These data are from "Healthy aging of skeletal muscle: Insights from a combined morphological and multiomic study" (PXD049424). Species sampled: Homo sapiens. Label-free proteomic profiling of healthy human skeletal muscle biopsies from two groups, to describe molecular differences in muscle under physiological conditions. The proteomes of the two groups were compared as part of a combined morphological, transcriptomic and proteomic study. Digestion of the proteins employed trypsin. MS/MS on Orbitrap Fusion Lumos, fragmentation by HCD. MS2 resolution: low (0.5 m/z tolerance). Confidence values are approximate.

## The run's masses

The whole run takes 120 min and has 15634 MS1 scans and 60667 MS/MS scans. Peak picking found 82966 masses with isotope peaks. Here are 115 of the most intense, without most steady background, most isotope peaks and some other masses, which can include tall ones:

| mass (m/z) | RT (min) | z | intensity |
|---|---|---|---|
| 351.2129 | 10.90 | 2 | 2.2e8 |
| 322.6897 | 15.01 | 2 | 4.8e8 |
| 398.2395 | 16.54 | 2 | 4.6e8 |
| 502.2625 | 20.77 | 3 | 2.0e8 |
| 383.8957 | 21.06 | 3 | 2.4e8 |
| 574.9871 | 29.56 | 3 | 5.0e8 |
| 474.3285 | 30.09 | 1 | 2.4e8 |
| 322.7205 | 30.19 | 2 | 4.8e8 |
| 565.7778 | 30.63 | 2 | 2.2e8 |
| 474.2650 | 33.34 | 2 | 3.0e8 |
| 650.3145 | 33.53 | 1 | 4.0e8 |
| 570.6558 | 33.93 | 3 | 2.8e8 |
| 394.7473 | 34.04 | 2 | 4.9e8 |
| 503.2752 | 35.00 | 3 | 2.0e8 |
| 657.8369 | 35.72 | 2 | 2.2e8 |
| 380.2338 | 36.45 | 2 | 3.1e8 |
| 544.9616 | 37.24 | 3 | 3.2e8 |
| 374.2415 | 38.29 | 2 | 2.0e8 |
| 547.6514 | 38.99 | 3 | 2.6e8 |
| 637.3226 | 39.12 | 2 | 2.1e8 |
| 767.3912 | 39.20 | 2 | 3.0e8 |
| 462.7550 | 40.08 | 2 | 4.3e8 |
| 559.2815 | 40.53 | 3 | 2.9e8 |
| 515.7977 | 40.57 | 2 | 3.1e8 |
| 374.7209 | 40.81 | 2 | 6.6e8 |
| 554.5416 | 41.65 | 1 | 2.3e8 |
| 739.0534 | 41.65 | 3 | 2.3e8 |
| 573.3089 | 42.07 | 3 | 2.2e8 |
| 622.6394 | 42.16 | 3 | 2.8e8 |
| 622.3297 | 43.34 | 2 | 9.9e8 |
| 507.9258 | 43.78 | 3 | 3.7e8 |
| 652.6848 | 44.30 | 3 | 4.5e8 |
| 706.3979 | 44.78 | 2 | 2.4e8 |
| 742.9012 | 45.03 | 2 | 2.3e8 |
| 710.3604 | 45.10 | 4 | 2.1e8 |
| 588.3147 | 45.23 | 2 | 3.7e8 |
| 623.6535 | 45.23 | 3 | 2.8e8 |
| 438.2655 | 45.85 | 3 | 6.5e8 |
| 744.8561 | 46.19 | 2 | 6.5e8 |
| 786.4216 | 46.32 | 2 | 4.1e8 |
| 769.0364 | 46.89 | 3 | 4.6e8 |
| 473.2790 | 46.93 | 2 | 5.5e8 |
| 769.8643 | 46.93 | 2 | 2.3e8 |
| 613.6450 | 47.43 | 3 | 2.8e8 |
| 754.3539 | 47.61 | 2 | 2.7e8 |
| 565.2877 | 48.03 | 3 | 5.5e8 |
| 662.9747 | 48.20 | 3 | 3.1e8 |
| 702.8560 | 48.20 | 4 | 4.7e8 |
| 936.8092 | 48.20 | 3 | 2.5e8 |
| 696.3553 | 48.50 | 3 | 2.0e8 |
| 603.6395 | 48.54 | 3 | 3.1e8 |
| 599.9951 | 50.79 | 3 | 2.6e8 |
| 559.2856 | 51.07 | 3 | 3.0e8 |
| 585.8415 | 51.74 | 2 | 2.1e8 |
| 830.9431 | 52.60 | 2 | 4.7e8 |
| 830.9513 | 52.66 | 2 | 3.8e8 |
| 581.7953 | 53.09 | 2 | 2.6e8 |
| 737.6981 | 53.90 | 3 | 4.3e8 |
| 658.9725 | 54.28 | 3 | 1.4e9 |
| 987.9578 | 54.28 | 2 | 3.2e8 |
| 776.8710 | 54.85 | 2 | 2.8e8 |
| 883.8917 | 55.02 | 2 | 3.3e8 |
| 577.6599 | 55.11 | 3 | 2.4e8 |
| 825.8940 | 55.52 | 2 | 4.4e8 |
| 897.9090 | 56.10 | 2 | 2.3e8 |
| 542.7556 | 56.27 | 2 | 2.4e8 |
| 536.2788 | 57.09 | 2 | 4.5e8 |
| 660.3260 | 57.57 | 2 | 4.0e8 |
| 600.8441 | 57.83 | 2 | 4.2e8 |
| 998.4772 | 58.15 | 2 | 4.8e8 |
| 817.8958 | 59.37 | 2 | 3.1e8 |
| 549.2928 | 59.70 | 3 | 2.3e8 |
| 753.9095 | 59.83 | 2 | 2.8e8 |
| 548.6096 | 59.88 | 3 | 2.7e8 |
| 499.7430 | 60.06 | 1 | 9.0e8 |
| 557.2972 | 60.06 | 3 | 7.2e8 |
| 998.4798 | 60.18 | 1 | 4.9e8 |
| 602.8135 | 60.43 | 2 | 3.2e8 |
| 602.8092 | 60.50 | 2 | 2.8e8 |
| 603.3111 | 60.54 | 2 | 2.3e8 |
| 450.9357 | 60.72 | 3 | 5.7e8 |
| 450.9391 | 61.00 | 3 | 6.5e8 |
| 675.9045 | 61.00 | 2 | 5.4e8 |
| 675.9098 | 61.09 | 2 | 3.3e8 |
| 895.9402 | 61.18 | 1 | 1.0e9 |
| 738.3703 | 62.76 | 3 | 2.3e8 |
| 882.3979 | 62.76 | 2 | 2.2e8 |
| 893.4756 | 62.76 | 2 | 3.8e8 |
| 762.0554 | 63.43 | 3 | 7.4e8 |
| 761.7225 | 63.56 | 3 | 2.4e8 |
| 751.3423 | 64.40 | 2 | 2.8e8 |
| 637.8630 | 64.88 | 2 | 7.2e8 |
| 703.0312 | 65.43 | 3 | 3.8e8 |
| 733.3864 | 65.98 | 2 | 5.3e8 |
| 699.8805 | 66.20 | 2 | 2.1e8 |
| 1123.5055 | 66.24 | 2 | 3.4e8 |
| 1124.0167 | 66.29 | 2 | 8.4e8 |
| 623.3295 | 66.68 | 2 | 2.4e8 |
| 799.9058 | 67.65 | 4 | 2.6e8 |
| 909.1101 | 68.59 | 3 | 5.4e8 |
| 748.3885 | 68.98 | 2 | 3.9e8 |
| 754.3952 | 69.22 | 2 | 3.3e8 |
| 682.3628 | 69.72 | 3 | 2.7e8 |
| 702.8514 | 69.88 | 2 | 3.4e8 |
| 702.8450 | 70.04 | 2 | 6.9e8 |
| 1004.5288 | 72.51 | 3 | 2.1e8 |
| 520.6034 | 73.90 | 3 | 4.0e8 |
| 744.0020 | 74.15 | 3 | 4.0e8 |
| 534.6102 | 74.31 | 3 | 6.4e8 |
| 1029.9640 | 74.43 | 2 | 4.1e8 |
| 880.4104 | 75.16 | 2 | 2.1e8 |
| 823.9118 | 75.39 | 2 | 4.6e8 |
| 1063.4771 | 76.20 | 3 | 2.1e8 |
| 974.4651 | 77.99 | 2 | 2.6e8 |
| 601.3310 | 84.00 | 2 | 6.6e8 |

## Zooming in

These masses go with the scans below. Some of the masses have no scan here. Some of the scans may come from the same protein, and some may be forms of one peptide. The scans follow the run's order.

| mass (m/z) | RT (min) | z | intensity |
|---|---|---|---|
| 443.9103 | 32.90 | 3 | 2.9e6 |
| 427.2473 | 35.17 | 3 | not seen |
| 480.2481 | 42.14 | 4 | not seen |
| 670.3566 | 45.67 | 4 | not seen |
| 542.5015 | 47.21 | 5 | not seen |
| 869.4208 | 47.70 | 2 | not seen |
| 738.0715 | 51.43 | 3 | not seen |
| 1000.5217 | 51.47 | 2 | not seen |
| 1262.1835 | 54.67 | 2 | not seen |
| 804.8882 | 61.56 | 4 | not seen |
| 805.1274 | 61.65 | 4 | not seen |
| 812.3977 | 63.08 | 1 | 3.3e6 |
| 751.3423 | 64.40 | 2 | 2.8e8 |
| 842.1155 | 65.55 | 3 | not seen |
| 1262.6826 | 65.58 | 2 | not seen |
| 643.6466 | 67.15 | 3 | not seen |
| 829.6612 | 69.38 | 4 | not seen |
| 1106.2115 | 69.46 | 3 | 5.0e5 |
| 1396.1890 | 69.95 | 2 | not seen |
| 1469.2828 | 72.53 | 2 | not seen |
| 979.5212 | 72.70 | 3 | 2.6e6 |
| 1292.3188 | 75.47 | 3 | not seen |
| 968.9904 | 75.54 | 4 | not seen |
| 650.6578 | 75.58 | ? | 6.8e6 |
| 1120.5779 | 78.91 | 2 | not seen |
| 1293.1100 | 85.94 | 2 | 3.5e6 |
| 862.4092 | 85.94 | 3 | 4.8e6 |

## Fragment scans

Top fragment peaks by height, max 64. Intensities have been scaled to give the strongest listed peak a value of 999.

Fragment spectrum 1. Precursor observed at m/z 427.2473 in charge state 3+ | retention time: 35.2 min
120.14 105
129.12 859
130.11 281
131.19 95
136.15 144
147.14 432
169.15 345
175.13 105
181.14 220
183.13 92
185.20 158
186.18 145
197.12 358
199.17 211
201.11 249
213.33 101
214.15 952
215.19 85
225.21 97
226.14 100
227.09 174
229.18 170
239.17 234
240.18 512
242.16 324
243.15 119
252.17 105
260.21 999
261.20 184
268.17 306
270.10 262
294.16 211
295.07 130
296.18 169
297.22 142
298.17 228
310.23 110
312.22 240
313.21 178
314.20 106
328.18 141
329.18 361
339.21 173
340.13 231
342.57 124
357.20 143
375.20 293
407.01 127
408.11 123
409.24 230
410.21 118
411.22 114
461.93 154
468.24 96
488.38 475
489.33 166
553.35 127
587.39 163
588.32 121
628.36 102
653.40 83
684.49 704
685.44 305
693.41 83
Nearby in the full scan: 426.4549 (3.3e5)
Ion assignments:
- y1, 147.14
- y2, 260.21
- y3, 375.20
- y4, 488.38
- y5, 587.39
- y5(2+), 294.16
- y6, 684.49
- y7(2+), 407.01
- b2, 227.09
- b3, 340.13
- b4, 468.24
- b6, 693.41
- y1-18, 129.12
- y2-18, 242.16
- y3-18, 357.20
- a3, 312.22
- y4 13C, 489.33
- y6 13C, 685.44
Putative IDs: {"ED[Dehydrated]LQKPVLDLK": 0.60, "E[Dehydrated]DLQKPVLDLK": 0.20}
These differ only in where the modification sits.

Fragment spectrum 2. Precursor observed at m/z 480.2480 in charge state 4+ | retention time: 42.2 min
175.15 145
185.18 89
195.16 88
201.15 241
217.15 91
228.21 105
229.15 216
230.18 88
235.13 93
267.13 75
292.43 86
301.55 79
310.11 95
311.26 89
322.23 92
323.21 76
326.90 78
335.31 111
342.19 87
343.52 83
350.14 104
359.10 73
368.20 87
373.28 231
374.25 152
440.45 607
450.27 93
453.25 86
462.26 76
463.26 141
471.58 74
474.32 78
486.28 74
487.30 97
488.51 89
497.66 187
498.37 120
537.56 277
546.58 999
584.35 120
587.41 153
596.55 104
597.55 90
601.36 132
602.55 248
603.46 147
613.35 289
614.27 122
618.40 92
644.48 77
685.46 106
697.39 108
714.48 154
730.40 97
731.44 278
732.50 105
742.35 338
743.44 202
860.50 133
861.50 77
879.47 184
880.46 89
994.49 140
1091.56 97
Ion assignments:
- y1, 175.15
- y2, 322.23
- y3, 450.27
- y4, 613.35
- y5, 742.35
- y6, 879.47
- y6(2+), 440.45
- y7, 994.49
- y8, 1091.56
- y8(2+), 546.58
- b4, 487.30
- b5, 601.36
- b5(2+), 301.55
- b6, 714.48
- b3-17, 342.19
- b5-17, 584.35
- b6-17, 697.39
- b11-18(2+), 644.48
- y4 13C, 614.27
- y5 13C, 743.44
- y6 13C, 880.46
Putative IDs: {"MKVQNLLPDHEYQFR": 0.99}

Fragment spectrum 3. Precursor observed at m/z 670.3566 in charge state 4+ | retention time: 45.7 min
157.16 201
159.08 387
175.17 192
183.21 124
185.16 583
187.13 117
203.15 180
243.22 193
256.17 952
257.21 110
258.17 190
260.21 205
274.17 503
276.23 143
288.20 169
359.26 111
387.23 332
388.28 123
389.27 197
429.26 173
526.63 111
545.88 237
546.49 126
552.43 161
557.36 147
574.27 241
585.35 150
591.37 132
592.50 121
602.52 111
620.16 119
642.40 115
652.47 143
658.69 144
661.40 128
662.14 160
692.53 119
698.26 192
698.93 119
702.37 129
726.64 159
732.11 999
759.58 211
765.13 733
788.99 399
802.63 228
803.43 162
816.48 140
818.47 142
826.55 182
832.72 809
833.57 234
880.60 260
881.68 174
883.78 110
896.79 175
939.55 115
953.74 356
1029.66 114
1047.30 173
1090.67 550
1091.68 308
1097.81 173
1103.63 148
Ion assignments:
- y2, 276.23
- y3, 389.27
- y7, 880.60
- y9, 1090.67
- y9(2+), 545.88
- y15(2+), 832.72
- y16(2+), 896.79
- y17(2+), 953.74
- y19(3+), 732.11
- y20(3+), 765.13
- b2, 203.15
- b3, 274.17
- b4, 387.23
- b13(2+), 702.37
- y2-18, 258.17
- b3-18, 256.17
- a2, 175.17
- a4, 359.26
- imm. W, 159.08
- b4 13C, 388.28
- y7 13C, 881.68
- y9 13C, 1091.68
Putative IDs: {"DSALVTWNKPHD[Dehydrated]GGKPITNYILEK": 0.75, "DSALVT[Dehydrated]WNKPHDGGKPITNYILEK": 0.05}
These differ only in where the modification sits.

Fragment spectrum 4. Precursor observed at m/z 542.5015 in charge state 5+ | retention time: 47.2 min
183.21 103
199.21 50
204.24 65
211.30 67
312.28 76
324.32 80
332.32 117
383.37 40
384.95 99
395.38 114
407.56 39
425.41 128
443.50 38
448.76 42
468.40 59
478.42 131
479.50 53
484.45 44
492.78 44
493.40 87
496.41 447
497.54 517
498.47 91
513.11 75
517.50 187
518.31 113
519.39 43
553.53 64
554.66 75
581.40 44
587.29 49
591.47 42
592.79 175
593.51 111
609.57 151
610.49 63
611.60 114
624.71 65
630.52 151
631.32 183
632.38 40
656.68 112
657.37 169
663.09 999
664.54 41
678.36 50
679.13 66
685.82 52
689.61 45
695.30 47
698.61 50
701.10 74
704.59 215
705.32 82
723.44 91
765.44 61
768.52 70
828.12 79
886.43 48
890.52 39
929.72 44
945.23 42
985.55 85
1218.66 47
Ion assignments:
- y2, 204.24
- y3, 332.32
- y6, 631.32
- y7, 768.52
- y7(2+), 384.95
- y11(2+), 611.60
- y13(2+), 704.59
- y16(3+), 592.79
- y17(2+), 945.23
- y17(3+), 630.52
- y18(3+), 663.09
- b2, 199.21
- b3, 312.28
- b4, 425.41
- b5, 496.41
- b6, 609.57
- b7, 723.44
- b5-18, 478.42
- b6-18, 591.47
- b5-18 13C, 479.50
- b6 13C, 610.49
- y6 13C, 632.38
Putative IDs: {"TPILAINPIDRPGEPENLHIADKGK": 0.99}

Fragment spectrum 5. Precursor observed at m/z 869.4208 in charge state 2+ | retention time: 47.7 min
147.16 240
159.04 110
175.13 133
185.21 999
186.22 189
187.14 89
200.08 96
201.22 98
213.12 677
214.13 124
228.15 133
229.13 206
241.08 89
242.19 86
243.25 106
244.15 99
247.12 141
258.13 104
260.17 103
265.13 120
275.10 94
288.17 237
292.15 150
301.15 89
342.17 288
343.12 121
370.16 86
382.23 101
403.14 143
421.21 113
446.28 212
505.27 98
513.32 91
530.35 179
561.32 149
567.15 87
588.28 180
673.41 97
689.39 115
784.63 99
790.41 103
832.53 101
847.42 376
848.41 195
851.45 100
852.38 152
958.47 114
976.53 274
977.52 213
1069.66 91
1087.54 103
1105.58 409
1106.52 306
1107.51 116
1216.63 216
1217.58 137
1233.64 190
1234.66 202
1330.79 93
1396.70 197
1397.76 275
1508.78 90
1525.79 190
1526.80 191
Ion assignments:
- y1, 147.16
- y2, 260.17
- y3, 446.28
- y4, 561.32
- y5, 689.39
- y6, 790.41
- y7, 847.42
- y8, 976.53
- y9, 1105.58
- y10, 1233.64
- y11, 1396.70
- y12, 1525.79
- b2, 213.12
- b3, 342.17
- b4, 505.27
- y2-17, 243.25
- y8-18, 958.47
- y9-18, 1087.54
- y10-17, 1216.63
- a2, 185.21
- imm. W, 159.04
- y7 13C, 848.41
- y8 13C, 977.52
- y9 13C, 1106.52
- y10-17 13C, 1217.58
- y12 13C, 1526.80
Putative IDs: {"LVEYQEEGTQDWIK": 0.99}

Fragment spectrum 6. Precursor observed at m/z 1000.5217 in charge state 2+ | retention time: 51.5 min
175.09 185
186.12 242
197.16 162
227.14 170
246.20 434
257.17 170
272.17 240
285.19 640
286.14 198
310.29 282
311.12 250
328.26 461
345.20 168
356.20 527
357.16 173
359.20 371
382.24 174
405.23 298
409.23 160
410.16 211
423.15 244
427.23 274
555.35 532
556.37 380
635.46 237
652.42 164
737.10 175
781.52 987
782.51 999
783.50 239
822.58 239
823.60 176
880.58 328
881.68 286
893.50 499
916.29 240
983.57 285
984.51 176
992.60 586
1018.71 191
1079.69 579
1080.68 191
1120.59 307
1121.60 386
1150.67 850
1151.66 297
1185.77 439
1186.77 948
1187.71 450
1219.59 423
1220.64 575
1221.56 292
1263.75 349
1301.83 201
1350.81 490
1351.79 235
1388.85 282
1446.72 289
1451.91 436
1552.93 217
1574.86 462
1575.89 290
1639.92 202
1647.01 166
Ion assignments:
- y2, 246.20
- y3, 359.20
- y5, 555.35
- y7, 781.52
- y8, 880.58
- y11, 1185.77
- b3, 285.19
- b4, 356.20
- b5, 427.23
- b11, 983.57
- b12, 1120.59
- b13, 1219.59
- b5-18, 409.23
- b5-17, 410.16
- a3, 257.17
- a4, 328.26
- b4 13C, 357.16
- b11 13C, 984.51
Putative IDs: {"AVNAAGESDPAHVPEPVLVK": 0.99}

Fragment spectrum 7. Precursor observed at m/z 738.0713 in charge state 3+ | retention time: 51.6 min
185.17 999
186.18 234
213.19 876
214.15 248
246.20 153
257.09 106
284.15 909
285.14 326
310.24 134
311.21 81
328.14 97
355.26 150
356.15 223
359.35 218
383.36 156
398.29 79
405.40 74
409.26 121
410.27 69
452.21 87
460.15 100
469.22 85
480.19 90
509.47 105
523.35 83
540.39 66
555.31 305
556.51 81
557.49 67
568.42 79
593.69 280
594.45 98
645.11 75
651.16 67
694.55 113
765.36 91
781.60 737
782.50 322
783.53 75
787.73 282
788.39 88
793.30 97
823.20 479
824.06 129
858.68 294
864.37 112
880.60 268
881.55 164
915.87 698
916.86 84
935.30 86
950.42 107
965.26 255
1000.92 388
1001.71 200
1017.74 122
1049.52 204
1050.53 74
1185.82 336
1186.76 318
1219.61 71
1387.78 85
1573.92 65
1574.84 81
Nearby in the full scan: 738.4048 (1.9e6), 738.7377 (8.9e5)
Compared with scan 6, this peptide measures about 212.16 Da heavier. The peaks in common include scan 6's y2, y3, y5, y7, y8 and y11. Shifted by that mass: scan 6's b4 to 568.42 (b6 here).
Ion assignments:
- y2, 246.20
- y3, 359.35
- y5, 555.31
- y7, 781.60
- y8, 880.60
- y9, 1017.74
- y9(2+), 509.47
- y11, 1185.82
- y11(2+), 593.69
- y12(2+), 651.16
- y13, 1387.78
- y13(2+), 694.55
- y15, 1573.92
- y15(2+), 787.73
- y16(2+), 823.20
- y17(2+), 858.68
- y18(2+), 915.87
- y19(2+), 965.26
- y20(2+), 1000.92
- b2, 213.19
- b3, 284.15
- b4, 383.36
- b6, 568.42
- b16(2+), 765.36
- a2, 185.17
- a6, 540.39
- y5 13C, 556.51
- y7 13C, 782.50
- y8 13C, 881.55
- y11 13C, 1186.76
Putative IDs: {"VLAVNAAGESDPAHVPEPVLVK": 0.99}

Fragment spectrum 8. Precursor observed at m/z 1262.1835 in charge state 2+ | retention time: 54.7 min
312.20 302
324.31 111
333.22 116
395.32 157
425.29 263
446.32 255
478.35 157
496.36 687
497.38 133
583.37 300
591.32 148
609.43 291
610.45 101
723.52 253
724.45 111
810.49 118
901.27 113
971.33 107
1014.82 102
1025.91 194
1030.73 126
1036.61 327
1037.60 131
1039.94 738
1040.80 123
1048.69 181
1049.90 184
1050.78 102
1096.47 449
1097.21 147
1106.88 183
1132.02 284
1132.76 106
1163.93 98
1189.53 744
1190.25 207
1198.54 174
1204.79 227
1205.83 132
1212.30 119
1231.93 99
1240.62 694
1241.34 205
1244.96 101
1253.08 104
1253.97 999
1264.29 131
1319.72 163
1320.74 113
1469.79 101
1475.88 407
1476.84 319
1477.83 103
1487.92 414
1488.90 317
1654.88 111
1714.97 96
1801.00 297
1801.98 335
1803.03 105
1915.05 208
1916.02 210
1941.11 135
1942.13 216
Compared with scan 4, this peptide measures about 185.12 Da lighter. Recurring here: that scan's b3, b4, b5, b6 and b7. Shifted by that mass: that scan's y6 to 446.32 (y4 here), y7 to 583.37 (y5 here).
Ion assignments:
- y3, 333.22
- y4, 446.32
- y5, 583.37
- y7, 810.49
- y9, 1036.61
- y12, 1319.72
- y13, 1475.88
- y16, 1801.00
- y16(2+), 901.27
- y17, 1915.05
- y18(2+), 1014.82
- y20(2+), 1106.88
- b3, 312.20
- b4, 425.29
- b5, 496.36
- b6, 609.43
- b7, 723.52
- b10, 1048.69
- b11, 1204.79
- b14, 1487.92
- b18, 1941.11
- b18(2+), 971.33
- b19(2+), 1039.94
- b20(2+), 1096.47
- b22(2+), 1189.53
- b5-18, 478.35
- b6-18, 591.32
- b10-18, 1030.73
- b14-18, 1469.79
- parent-18(2+), 1253.08
- b5 13C, 497.38
- b6 13C, 610.45
- b7 13C, 724.45
- y9 13C, 1037.60
- b11 13C, 1205.83
- y12 13C, 1320.74
- y13 13C, 1476.84
- b14 13C, 1488.90
- y16 13C, 1801.98
- y17 13C, 1916.02
Putative IDs: {"TPILAINPIDRPGEPENLHIADK": 0.99}

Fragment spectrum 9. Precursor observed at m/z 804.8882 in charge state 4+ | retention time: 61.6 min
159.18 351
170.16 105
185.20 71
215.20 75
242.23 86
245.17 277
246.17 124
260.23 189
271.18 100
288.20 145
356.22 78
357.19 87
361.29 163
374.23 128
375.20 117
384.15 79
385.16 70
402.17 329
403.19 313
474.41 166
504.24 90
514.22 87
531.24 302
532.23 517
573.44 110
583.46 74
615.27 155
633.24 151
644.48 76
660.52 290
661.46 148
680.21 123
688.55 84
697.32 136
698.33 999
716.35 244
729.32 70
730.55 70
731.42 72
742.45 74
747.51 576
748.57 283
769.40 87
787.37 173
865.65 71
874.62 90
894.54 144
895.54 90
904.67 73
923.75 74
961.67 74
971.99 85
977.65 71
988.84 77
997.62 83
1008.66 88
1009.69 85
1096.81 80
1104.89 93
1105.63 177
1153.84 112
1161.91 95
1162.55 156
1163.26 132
Ion assignments:
- y2, 260.23
- y3, 361.29
- y4, 474.41
- y5, 573.44
- y6, 660.52
- y7, 747.51
- y7(2+), 374.23
- y8, 894.54
- y9, 1008.66
- b2, 288.20
- b4, 504.24
- b19(2+), 1104.89
- b20(2+), 1161.91
- y2-18, 242.23
- imm. W, 159.18
- y6 13C, 661.46
- y7 13C, 748.57
- y8 13C, 895.54
Putative IDs: {"WTTDGSEIKTDEHYTVETDNFSSVLTIK": 0.90}

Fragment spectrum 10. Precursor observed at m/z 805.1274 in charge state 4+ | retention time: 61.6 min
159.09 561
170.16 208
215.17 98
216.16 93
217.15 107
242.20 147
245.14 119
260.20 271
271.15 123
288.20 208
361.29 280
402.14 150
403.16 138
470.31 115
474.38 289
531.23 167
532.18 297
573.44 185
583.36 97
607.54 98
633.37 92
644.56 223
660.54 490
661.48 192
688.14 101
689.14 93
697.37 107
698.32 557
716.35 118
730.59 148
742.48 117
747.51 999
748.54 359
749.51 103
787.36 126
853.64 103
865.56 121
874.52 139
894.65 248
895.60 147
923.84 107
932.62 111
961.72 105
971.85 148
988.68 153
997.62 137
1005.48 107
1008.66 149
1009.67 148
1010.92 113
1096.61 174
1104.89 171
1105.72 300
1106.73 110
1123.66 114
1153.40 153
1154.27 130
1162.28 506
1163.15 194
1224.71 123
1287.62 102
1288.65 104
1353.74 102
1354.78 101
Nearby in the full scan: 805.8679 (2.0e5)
Ion assignments:
- y2, 260.20
- y3, 361.29
- y4, 474.38
- y5, 573.44
- y6, 660.54
- y7, 747.51
- y8, 894.65
- y9, 1008.66
- y10, 1123.66
- y11, 1224.71
- y12, 1353.74
- b2, 288.20
- b16(2+), 932.62
- b19(2+), 1104.89
- b20(2+), 1162.28
- y2-18, 242.20
- imm. W, 159.09
- y6 13C, 661.48
- y7 13C, 748.54
- y8 13C, 895.60
- y12 13C, 1354.78
Putative IDs: {"WTTDGSEIKTDEHYTVETDNFSSVLTIK with an M+1 precursor": 0.35}

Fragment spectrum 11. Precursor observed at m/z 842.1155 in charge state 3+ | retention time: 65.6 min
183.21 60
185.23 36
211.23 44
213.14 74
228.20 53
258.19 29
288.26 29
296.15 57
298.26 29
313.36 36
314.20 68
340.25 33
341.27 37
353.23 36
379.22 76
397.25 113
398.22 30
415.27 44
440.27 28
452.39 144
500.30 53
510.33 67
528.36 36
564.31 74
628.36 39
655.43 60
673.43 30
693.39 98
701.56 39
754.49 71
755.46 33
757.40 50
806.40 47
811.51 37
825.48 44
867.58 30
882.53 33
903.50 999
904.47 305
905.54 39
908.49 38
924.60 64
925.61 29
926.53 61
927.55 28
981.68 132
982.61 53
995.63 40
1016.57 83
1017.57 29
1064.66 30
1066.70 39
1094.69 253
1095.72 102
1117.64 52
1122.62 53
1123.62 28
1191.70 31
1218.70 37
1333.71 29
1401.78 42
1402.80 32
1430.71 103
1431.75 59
Ion assignments:
- y4, 564.31
- y5, 693.39
- y6, 806.40
- y7, 903.50
- y7(2+), 452.39
- y8, 1016.57
- y9, 1117.64
- y10, 1218.70
- y11, 1333.71
- y12, 1430.71
- b2, 228.20
- b6, 655.43
- b7, 754.49
- b9, 924.60
- b10, 981.68
- b11, 1094.69
- b12, 1191.70
- y2-18, 258.19
- b2-17, 211.23
- b8-18(2+), 397.25
- b7 13C, 755.46
- y7 13C, 904.47
- b9 13C, 925.61
- b10 13C, 982.61
- y8 13C, 1017.57
- b11 13C, 1095.72
- y12 13C, 1431.75
Putative IDs: {"VKAENIVGLGLPDTTIPIEC[Carbamidomethyl]QEK": 0.99}

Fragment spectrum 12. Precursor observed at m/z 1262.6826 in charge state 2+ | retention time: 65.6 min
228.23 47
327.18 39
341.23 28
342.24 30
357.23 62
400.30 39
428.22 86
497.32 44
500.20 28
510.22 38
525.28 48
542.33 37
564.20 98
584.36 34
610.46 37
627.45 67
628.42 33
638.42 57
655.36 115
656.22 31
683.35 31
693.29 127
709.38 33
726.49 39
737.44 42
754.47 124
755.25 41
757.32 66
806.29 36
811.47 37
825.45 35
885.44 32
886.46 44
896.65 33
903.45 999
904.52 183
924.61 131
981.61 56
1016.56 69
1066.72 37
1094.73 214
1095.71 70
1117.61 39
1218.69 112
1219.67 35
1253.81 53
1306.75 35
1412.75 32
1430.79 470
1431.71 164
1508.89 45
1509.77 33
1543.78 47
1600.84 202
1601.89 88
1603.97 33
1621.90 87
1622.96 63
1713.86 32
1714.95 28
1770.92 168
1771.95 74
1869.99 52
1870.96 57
The same neutral mass as scan 11, in a different charge state and at about the same time. The peaks in common include that scan's y4, y5, y6, y7, y8, y9, y10 and y12.
Ion assignments:
- y4, 564.20
- y5, 693.29
- y6, 806.29
- y7, 903.45
- y8, 1016.56
- y9, 1117.61
- y10, 1218.69
- y12, 1430.79
- y13, 1543.78
- y14, 1600.84
- y15, 1713.86
- y16, 1770.92
- y17, 1869.99
- b2, 228.23
- b4, 428.22
- b5, 542.33
- b6, 655.36
- b7, 754.47
- b8, 811.47
- b9, 924.61
- b10, 981.61
- b11, 1094.73
- b13, 1306.75
- b15, 1508.89
- b16, 1621.90
- y7-18, 885.44
- y7-17, 886.46
- y12-18, 1412.75
- b5-17, 525.28
- b6-17, 638.42
- b7-17, 737.44
- b16-18, 1603.97
- a4, 400.30
- a6, 627.45
- a7, 726.49
- a9, 896.65
- a11, 1066.72
- parent-18(2+), 1253.81
- b6 13C, 656.22
- y7 13C, 904.52
- b11 13C, 1095.71
- y10 13C, 1219.67
- y12 13C, 1431.71
- b15 13C, 1509.77
- y14 13C, 1601.89
- b16 13C, 1622.96
- y15 13C, 1714.95
- y16 13C, 1771.95
- y17 13C, 1870.96
Putative IDs: {"VKAENIVGLGLPDTTIPIEC[Carbamidomethyl]QEK": 0.90}

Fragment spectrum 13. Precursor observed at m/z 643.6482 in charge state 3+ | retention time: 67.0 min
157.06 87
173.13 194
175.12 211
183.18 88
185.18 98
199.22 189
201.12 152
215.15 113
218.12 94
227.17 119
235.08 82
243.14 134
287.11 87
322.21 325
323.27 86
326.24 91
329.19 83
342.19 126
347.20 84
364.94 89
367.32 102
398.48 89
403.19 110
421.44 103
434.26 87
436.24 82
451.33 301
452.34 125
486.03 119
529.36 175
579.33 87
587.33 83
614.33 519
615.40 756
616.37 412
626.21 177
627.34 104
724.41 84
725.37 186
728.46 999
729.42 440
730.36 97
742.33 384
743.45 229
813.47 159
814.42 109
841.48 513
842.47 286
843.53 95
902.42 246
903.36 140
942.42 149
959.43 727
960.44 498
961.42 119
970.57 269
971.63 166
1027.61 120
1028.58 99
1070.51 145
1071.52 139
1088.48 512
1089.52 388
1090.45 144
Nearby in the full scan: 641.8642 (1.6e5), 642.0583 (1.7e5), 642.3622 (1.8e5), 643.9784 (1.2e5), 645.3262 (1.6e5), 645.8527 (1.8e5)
Ion assignments:
- y1, 175.12
- y2, 322.21
- y3, 451.33
- y4, 614.33
- y5, 742.33
- y6, 902.42
- y7, 959.43
- y8, 1088.48
- y13(2+), 813.47
- b3, 403.19
- b5, 615.40
- b6, 728.46
- b6(2+), 364.94
- b7, 841.48
- b7(2+), 421.44
- b8, 970.57
- b8(2+), 486.03
- b9, 1027.61
- y3-17, 434.26
- y5-18, 724.41
- y5-17, 725.37
- y7-17, 942.42
- y8-18, 1070.51
- a5, 587.33
- y3 13C, 452.34
- b6 13C, 729.42
- y5 13C, 743.45
- b7 13C, 842.47
- y6 13C, 903.36
- y7 13C, 960.44
- b8 13C, 971.63
- b9 13C, 1028.58
- y8 13C, 1089.52
Putative IDs: {"FRVPDLLEGC[Carbamidomethyl]QYEFR": 0.99}

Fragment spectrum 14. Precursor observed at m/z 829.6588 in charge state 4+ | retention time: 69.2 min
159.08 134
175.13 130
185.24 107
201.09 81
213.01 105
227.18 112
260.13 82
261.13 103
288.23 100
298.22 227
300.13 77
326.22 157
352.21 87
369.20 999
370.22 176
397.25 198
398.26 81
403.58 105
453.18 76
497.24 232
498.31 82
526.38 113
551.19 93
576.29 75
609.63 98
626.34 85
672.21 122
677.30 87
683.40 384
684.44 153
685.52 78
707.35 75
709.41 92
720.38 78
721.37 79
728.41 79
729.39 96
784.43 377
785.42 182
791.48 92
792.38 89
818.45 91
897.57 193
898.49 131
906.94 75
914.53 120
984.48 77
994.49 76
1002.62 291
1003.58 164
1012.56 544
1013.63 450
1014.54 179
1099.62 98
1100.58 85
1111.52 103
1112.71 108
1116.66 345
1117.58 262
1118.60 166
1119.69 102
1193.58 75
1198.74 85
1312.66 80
Ion assignments:
- y1, 175.13
- y3, 369.20
- y4, 497.24
- y5, 683.40
- y6, 784.43
- y7, 897.57
- y8, 1012.56
- y9, 1111.52
- y10, 1198.74
- y11, 1312.66
- b2, 213.01
- b3, 326.22
- b4, 397.25
- b7, 709.41
- b10, 1002.62
- b11, 1116.66
- b14(2+), 707.35
- y3-17, 352.21
- y8-18, 994.49
- b10-18, 984.48
- b11-17, 1099.62
- a3, 298.22
- y3(2+) or a2, 185.24
- imm. W, 159.08
- y3 13C, 370.22
- y4 13C, 498.31
- y5 13C, 684.44
- y6 13C, 785.42
- y7 13C, 898.49
- b10 13C, 1003.58
- b11 13C, 1117.58
Putative IDs: {"DPIAKPSPPVNPEAIDTTC[Carbamidomethyl]NSVDLTWQPPR": 0.90}

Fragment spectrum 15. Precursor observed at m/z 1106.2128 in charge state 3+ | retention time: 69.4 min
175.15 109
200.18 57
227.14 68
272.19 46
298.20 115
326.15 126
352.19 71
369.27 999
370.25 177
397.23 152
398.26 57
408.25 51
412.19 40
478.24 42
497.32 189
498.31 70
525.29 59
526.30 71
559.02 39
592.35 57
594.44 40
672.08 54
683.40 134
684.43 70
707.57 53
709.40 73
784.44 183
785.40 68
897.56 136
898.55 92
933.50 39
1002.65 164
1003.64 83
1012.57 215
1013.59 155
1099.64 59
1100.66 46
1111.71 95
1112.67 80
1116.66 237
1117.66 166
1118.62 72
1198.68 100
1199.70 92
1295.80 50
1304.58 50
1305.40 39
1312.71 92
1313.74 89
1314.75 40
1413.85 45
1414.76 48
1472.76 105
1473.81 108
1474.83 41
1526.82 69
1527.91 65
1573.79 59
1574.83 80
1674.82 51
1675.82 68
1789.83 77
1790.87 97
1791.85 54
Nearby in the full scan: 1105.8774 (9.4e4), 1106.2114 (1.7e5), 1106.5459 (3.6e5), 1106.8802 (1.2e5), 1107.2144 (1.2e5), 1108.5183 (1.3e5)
Ion assignments:
- y1, 175.15
- y2, 272.19
- y3, 369.27
- y4, 497.32
- y5, 683.40
- y6, 784.44
- y7, 897.56
- y8, 1012.57
- y9, 1111.71
- y10, 1198.68
- y11, 1312.71
- y12, 1472.76
- y13, 1573.79
- y14, 1674.82
- y15, 1789.83
- y23(2+), 1304.58
- b3, 326.15
- b4, 397.23
- b5, 525.29
- b7, 709.40
- b10, 1002.65
- b14, 1414.76
- y3-17, 352.19
- b11-18, 1099.64
- a3, 298.20
- a6, 594.44
- y3 13C, 370.25
- b4 13C, 398.26
- y4 13C, 498.31
- y5 13C, 684.43
- y6 13C, 785.40
- y7 13C, 898.55
- b10 13C, 1003.64
- y8 13C, 1013.59
- y9 13C, 1112.67
- y10 13C, 1199.70
- y11 13C, 1313.74
- y12 13C, 1473.81
- y15 13C, 1790.87
Putative IDs: {"DPIAKPSPPVN[Deamidated]PEAIDTTC[Carbamidomethyl]NSVDLTWQPPR": 0.50, "DPIAKPSPPVNPEAIDTTC[Carbamidomethyl]NSVDLTWQPPR with an M+1 precursor": 0.25, "DPIAKPSPPVNPEAIDTTC[Carbamidomethyl]N[Deamidated]SVDLTWQPPR": 0.15}

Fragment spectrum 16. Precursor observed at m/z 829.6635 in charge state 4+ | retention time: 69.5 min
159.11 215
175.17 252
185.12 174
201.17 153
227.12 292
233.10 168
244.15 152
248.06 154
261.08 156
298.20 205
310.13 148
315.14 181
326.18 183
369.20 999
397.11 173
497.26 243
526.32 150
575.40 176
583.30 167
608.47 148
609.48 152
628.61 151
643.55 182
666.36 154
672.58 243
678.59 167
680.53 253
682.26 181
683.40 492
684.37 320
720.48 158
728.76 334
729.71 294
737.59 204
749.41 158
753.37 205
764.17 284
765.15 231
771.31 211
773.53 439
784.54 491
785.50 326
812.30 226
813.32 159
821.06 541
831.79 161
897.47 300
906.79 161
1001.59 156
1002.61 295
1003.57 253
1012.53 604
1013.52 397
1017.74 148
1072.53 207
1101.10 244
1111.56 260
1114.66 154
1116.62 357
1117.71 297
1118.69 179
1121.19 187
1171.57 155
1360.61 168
The same precursor as scan 14 and at about the same time. Shared peaks include that scan's y1, y3, y4, y5, y6, y7, y8 and y9.
Ion assignments:
- y1, 175.17
- y3, 369.20
- y4, 497.26
- y5, 683.40
- y6, 784.54
- y7, 897.47
- y8, 1012.53
- y9, 1111.56
- b3, 326.18
- b4, 397.11
- b11, 1116.62
- b15(2+), 764.17
- y5-17, 666.36
- a3, 298.20
- a2 or y3(2+), 185.12
- b10 or b19(2+), 1002.61
- imm. W, 159.11
- y8 13C, 1013.52
- b11 13C, 1117.71
Putative IDs: {"DPIAKPSPPVNPEAIDTTC[Carbamidomethyl]NSVDLTWQPPR": 0.90}

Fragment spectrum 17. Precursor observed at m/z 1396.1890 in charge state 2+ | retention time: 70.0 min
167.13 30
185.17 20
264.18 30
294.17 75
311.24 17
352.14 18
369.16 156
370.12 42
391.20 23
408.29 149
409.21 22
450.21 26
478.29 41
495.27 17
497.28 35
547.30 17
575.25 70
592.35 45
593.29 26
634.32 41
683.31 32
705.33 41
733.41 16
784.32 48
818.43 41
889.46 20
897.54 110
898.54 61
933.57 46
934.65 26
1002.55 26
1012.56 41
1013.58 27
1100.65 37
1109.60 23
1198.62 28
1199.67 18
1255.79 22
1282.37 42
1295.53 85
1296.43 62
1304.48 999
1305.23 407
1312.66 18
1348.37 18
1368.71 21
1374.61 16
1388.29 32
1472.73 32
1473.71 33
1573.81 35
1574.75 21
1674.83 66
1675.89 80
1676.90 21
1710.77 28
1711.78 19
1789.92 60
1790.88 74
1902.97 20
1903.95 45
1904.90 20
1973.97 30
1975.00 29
Compared with scan 14, the neutral mass is about 524.24 Da lighter. Recurring here: scan 14's y3, y4, y5, y6, y7, y8, y10 and y11. Shifted by that mass: that scan's b7 to 185.17 (b2 here), b10 to 478.29 (b5 here), b11 to 592.35 (b6 here).
Ion assignments:
- y3, 369.16
- y4, 497.28
- y5, 683.31
- y6, 784.32
- y7, 897.54
- y8, 1012.56
- y10, 1198.62
- y11, 1312.66
- y12, 1472.73
- y13, 1573.81
- y14, 1674.83
- y15, 1789.92
- y16, 1902.97
- y17, 1973.97
- y22(2+), 1255.79
- y23(2+), 1304.48
- b2, 185.17
- b5, 478.29
- b6, 592.35
- b8, 818.43
- b9, 889.46
- b10, 1002.55
- b2-18, 167.13
- b3-18, 264.18
- b6-17, 575.25
- a5, 450.21
- y11-17 or y23-18(2+), 1295.53
- y3 13C, 370.12
- y7 13C, 898.54
- y8 13C, 1013.58
- y10 13C, 1199.67
- y12 13C, 1473.71
- y13 13C, 1574.75
- y14 13C, 1675.89
- y15 13C, 1790.88
- y17 13C, 1975.00
Putative IDs: {"PSPPVNPEAIDTTC[Carbamidomethyl]NSVDLTWQPPR": 0.90}

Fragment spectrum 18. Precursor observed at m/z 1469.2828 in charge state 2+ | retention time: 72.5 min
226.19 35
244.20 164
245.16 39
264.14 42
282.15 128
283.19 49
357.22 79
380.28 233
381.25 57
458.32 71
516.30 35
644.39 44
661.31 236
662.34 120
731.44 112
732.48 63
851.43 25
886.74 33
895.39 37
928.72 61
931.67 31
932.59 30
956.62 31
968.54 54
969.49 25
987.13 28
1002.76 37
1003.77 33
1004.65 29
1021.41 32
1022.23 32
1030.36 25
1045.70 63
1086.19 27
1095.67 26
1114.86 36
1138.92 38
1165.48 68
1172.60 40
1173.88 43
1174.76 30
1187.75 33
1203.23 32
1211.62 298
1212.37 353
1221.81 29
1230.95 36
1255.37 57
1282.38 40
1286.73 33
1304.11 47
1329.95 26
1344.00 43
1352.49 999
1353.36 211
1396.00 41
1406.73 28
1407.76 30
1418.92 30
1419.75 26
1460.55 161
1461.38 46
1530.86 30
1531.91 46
Ion assignments:
- y2, 244.20
- y3, 357.22
- y4, 458.32
- y5, 644.39
- y6, 731.44
- y8, 931.67
- y14, 1531.91
- y19(2+), 1022.23
- y20(2+), 1086.19
- y23(2+), 1211.62
- y24(2+), 1255.37
- y26(2+), 1352.49
- b5, 516.30
- b9, 895.39
- b14, 1406.73
- y2-18, 226.19
- b12-18, 1172.60
- parent-18(2+), 1460.55
- y6 13C, 732.48
- b14 13C, 1407.76
Putative IDs: {"FSPPSPPGKPVVTDITEN[Deamidated]AATVSWTLPK": 0.70, "FSPPSPPGKPVVTDITENAATVSWTLPK with an M+1 precursor": 0.15}
Deamidation and a 13C precursor both add about 1 Da.

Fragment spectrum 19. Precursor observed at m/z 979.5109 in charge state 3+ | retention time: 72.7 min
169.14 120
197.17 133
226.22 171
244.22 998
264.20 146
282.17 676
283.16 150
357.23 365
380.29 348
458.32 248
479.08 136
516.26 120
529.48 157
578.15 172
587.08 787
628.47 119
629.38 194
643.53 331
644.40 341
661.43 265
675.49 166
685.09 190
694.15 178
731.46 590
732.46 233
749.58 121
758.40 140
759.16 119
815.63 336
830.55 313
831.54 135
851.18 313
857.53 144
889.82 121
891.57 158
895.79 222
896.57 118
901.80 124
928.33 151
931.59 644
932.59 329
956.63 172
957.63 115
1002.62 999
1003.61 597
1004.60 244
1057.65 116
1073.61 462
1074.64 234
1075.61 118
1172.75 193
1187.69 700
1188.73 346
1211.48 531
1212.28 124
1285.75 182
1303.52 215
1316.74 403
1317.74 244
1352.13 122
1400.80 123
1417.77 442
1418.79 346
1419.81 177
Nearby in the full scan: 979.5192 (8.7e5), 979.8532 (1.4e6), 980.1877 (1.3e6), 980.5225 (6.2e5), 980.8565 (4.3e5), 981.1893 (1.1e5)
Ion assignments:
- y2, 244.22
- y3, 357.23
- y4, 458.32
- y5, 644.40
- y6, 731.46
- y7, 830.55
- y8, 931.59
- y9, 1002.62
- y10, 1073.61
- y11, 1187.69
- y12, 1316.74
- y13, 1417.77
- y23(2+), 1211.48
- y25(2+), 1303.52
- y26(2+), 1352.13
- y26(3+), 901.80
- b5, 516.26
- y2-18, 226.22
- y13-17, 1400.80
- b12-18, 1172.75
- y6 13C, 732.46
- y7 13C, 831.54
- y11 13C, 1188.73
- y12 13C, 1317.74
- y13 13C, 1418.79
Putative IDs: {"FSPPSPPGKPVVTDITENAATVSWTLPK": 0.90}

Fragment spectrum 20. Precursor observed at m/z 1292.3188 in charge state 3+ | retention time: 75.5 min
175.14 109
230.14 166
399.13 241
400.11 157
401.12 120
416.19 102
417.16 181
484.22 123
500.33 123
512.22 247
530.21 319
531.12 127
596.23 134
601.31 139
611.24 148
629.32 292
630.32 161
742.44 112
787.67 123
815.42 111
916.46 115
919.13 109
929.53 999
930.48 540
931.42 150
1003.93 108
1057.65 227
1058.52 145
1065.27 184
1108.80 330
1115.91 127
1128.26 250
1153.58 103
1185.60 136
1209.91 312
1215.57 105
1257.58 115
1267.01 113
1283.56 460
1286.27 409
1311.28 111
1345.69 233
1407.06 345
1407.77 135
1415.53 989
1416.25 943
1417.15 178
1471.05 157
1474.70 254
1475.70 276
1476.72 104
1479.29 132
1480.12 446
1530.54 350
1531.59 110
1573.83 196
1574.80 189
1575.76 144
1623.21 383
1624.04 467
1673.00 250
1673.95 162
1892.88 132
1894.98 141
Ion assignments:
- y1, 175.14
- y8, 929.53
- y9, 1057.65
- y10, 1185.60
- y11, 1345.69
- y12, 1474.70
- y13, 1573.83
- y16, 1892.88
- y17(2+), 1003.93
- y19(2+), 1108.80
- y23(2+), 1267.01
- y26(2+), 1415.53
- y27(2+), 1479.29
- y29(2+), 1623.21
- b4, 417.16
- b5, 530.21
- b6, 629.32
- b7, 815.42
- b8, 916.46
- b4-18, 399.13
- b5-18, 512.22
- y13(2+) or y21(3+), 787.67
- b5 13C, 531.12
- y8 13C, 930.48
- y9 13C, 1058.52
- y12 13C, 1475.70
- y13 13C, 1574.80
Putative IDs: {"ETADLVWTKPLSDGGSPILGYVVEC[Carbamidomethyl]QKPGTAQWNR with an M+2 precursor": 0.90, "ETADLVWTKPLSDGGSPILGYVVEC[Carbamidomethyl]QKPGTAQWN[Deamidated]R with an M+1 precursor": 0.05}
Deamidation and a 13C precursor both add about 1 Da.

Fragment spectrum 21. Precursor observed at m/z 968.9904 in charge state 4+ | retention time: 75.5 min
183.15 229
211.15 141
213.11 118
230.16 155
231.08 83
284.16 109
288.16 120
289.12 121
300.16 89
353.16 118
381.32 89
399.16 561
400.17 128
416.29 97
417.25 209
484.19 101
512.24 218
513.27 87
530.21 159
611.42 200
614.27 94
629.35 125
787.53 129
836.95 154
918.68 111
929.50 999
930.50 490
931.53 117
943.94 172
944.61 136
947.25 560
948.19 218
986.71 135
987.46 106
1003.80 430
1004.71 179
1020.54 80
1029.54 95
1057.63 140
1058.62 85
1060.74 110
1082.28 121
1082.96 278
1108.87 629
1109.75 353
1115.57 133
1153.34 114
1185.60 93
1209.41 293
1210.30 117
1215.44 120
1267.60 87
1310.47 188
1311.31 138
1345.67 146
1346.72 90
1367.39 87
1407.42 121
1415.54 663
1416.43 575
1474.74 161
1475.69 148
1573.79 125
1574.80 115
Ion assignments:
- y2, 289.12
- y8, 929.50
- y9, 1057.63
- y10, 1185.60
- y11, 1345.67
- y12, 1474.74
- y13, 1573.79
- y14(2+), 836.95
- y15(2+), 918.68
- y16(2+), 947.25
- y17(2+), 1003.80
- y19(2+), 1108.87
- y22(2+), 1209.41
- y24(2+), 1310.47
- y26(2+), 1415.54
- y26(3+), 943.94
- y27(3+), 986.71
- y28(3+), 1020.54
- y29(3+), 1082.28
- y30(3+), 1115.57
- b4, 417.25
- b5, 530.21
- b6, 629.35
- b2-18, 213.11
- b3-18, 284.16
- b4-18, 399.16
- b5-18, 512.24
- b6-18, 611.42
- b4-18 13C, 400.17
- b5-18 13C, 513.27
- y8 13C, 930.50
- y9 13C, 1058.62
- y11 13C, 1346.72
- y12 13C, 1475.69
- y13 13C, 1574.80
Putative IDs: {"ETADLVWTKPLSDGGSPILGYVVEC[Carbamidomethyl]QKPGTAQWNR": 0.99}

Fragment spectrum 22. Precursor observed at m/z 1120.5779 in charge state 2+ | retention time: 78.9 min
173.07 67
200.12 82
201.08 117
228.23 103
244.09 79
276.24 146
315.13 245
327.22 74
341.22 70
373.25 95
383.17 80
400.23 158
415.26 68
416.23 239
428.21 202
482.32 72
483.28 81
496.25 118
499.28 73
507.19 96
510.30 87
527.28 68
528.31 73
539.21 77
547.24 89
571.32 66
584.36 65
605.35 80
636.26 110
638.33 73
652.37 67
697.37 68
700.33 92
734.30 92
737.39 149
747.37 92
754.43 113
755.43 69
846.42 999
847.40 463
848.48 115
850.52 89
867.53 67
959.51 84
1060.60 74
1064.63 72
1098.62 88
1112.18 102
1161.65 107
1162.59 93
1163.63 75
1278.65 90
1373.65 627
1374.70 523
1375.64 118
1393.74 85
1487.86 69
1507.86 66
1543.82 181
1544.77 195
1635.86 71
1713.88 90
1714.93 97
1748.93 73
Ion assignments:
- y2, 276.24
- y4, 507.19
- y5, 636.26
- y7, 846.42
- y8, 959.51
- y9, 1060.60
- y10, 1161.65
- y12, 1373.65
- y14, 1543.82
- y16, 1713.88
- b2, 201.08
- b3, 315.13
- b4, 428.21
- b5, 527.28
- b6, 584.36
- b7, 697.37
- b8, 754.43
- b9, 867.53
- b5-17, 510.30
- b8-17, 737.39
- b9-17, 850.52
- a2, 173.07
- a4, 400.23
- a5, 499.28
- b8 13C, 755.43
- y7 13C, 847.40
- y12 13C, 1374.70
- y14 13C, 1544.77
- y16 13C, 1714.93
Putative IDs: {"AENIVGLGLPDTTIPIECQEK": 0.99}

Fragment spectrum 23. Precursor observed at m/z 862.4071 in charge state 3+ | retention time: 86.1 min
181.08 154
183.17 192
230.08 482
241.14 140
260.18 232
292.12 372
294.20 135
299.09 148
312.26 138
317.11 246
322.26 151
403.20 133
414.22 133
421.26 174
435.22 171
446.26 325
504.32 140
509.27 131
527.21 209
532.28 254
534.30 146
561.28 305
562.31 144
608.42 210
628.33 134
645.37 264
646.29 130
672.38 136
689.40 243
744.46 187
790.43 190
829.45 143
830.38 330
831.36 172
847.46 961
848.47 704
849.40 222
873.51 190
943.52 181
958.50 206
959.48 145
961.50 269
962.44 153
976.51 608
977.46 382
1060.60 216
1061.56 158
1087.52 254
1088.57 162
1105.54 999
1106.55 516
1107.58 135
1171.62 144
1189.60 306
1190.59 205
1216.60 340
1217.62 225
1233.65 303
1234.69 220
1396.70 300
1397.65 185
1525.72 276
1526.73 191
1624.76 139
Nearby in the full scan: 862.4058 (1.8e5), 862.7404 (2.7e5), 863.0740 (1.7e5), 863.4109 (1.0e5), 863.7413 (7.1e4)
Against scan 5, this peptide measures about 847.37 Da heavier. The peaks in common include that scan's y5, y6, y7, y8, y9, y10, y11 and y12. Shifted by that mass: that scan's b2 to 1060.60 (b11 here), b3 to 1189.60 (b12 here).
Ion assignments:
- y2, 260.18
- y3, 446.26
- y4, 561.28
- y5, 689.40
- y6, 790.43
- y7, 847.46
- y8, 976.51
- y9, 1105.54
- y10, 1233.65
- y11, 1396.70
- y12, 1525.72
- y13, 1624.76
- b3, 230.08
- b4, 317.11
- b5, 414.22
- b6, 527.21
- b7, 628.33
- b10, 961.50
- b11, 1060.60
- b12, 1189.60
- y5-17, 672.38
- y7-18, 829.45
- y8-18, 958.50
- y9-18, 1087.52
- y10-17, 1216.60
- b4-18, 299.09
- b6-18, 509.27
- b9-18, 830.38
- b10-18, 943.52
- b12-18, 1171.62
- y4 13C, 562.31
- b9-18 13C, 831.36
- b10 13C, 962.44
- y8 13C, 977.46
- b11 13C, 1061.56
- y9-18 13C, 1088.57
- y9 13C, 1106.55
- b12 13C, 1190.59
- y10-17 13C, 1217.62
- y10 13C, 1234.69
- y11 13C, 1397.65
- y12 13C, 1526.73
Putative IDs: {"DGGSPITGYLVEYQEEGTQDWIK": 0.99}

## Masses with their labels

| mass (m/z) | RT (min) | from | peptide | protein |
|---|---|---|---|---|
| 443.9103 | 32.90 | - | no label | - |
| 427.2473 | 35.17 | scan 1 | ED[Dehydrated]LQKPVLDLK (uncertain) | TTN, if the peptide is right |
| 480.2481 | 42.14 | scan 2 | MKVQNLLPDHEYQFR | TTN |
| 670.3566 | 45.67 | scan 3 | DSALVTWNKPHD[Dehydrated]GGKPITNYILEK (uncertain) | TTN, if the peptide is right |
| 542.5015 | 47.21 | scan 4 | TPILAINPIDRPGEPENLHIADKGK | TTN |
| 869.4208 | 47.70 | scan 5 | LVEYQEEGTQDWIK | TTN |
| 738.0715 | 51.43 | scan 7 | VLAVNAAGESDPAHVPEPVLVK | TTN |
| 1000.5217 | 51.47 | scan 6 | AVNAAGESDPAHVPEPVLVK | TTN |
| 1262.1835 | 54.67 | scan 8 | TPILAINPIDRPGEPENLHIADK | TTN |
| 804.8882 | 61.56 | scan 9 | WTTDGSEIKTDEHYTVETDNFSSVLTIK | TTN |
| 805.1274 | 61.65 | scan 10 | WTTDGSEIKTDEHYTVETDNFSSVLTIK with an M+1 precursor (only a guess) | TTN, if the peptide is right |
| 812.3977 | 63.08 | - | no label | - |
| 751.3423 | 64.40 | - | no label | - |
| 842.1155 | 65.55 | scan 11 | VKAENIVGLGLPDTTIPIEC[Carbamidomethyl]QEK | TTN |
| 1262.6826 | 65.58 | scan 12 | VKAENIVGLGLPDTTIPIEC[Carbamidomethyl]QEK | TTN |
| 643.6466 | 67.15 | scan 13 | FRVPDLLEGC[Carbamidomethyl]QYEFR | TTN |
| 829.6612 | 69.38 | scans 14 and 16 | DPIAKPSPPVNPEAIDTTC[Carbamidomethyl]NSVDLTWQPPR | TTN |
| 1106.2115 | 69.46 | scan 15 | DPIAKPSPPVN[Deamidated]PEAIDTTC[Carbamidomethyl]NSVDLTWQPPR (modification uncertain) | TTN |
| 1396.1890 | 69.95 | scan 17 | PSPPVNPEAIDTTC[Carbamidomethyl]NSVDLTWQPPR | TTN |
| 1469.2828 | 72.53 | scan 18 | FSPPSPPGKPVVTDITEN[Deamidated]AATVSWTLPK (uncertain) | TTN |
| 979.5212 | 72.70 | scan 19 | FSPPSPPGKPVVTDITENAATVSWTLPK | TTN |
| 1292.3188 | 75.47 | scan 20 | ETADLVWTKPLSDGGSPILGYVVEC[Carbamidomethyl]QKPGTAQWNR with an M+2 precursor | TTN |
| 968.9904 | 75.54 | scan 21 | ETADLVWTKPLSDGGSPILGYVVEC[Carbamidomethyl]QKPGTAQWNR | TTN |
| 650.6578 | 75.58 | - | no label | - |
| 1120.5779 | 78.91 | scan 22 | AENIVGLGLPDTTIPIECQEK | TTN |
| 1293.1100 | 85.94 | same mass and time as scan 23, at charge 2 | DGGSPITGYLVEYQEEGTQDWIK | TTN |
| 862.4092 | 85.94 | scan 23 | DGGSPITGYLVEYQEEGTQDWIK | TTN |

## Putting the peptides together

- Scans 2, 4, 5, 6, 7, 8, 9, 11, 12, 13, 14, 15, 16, 17, 18, 19, 20, 21, 22 and 23: 15 peptides of Titin (TTN, Q8WZ42). These scans cover residues 17998-18012, 18035-18064, 18116-18137, 18363-18385, 18409-18431, 18471-18498, 18628-18655, 18745-18779, 19017-19041 and 19382-19396 of its 34350 residues. Scans 1, 3 and 10 may belong here too.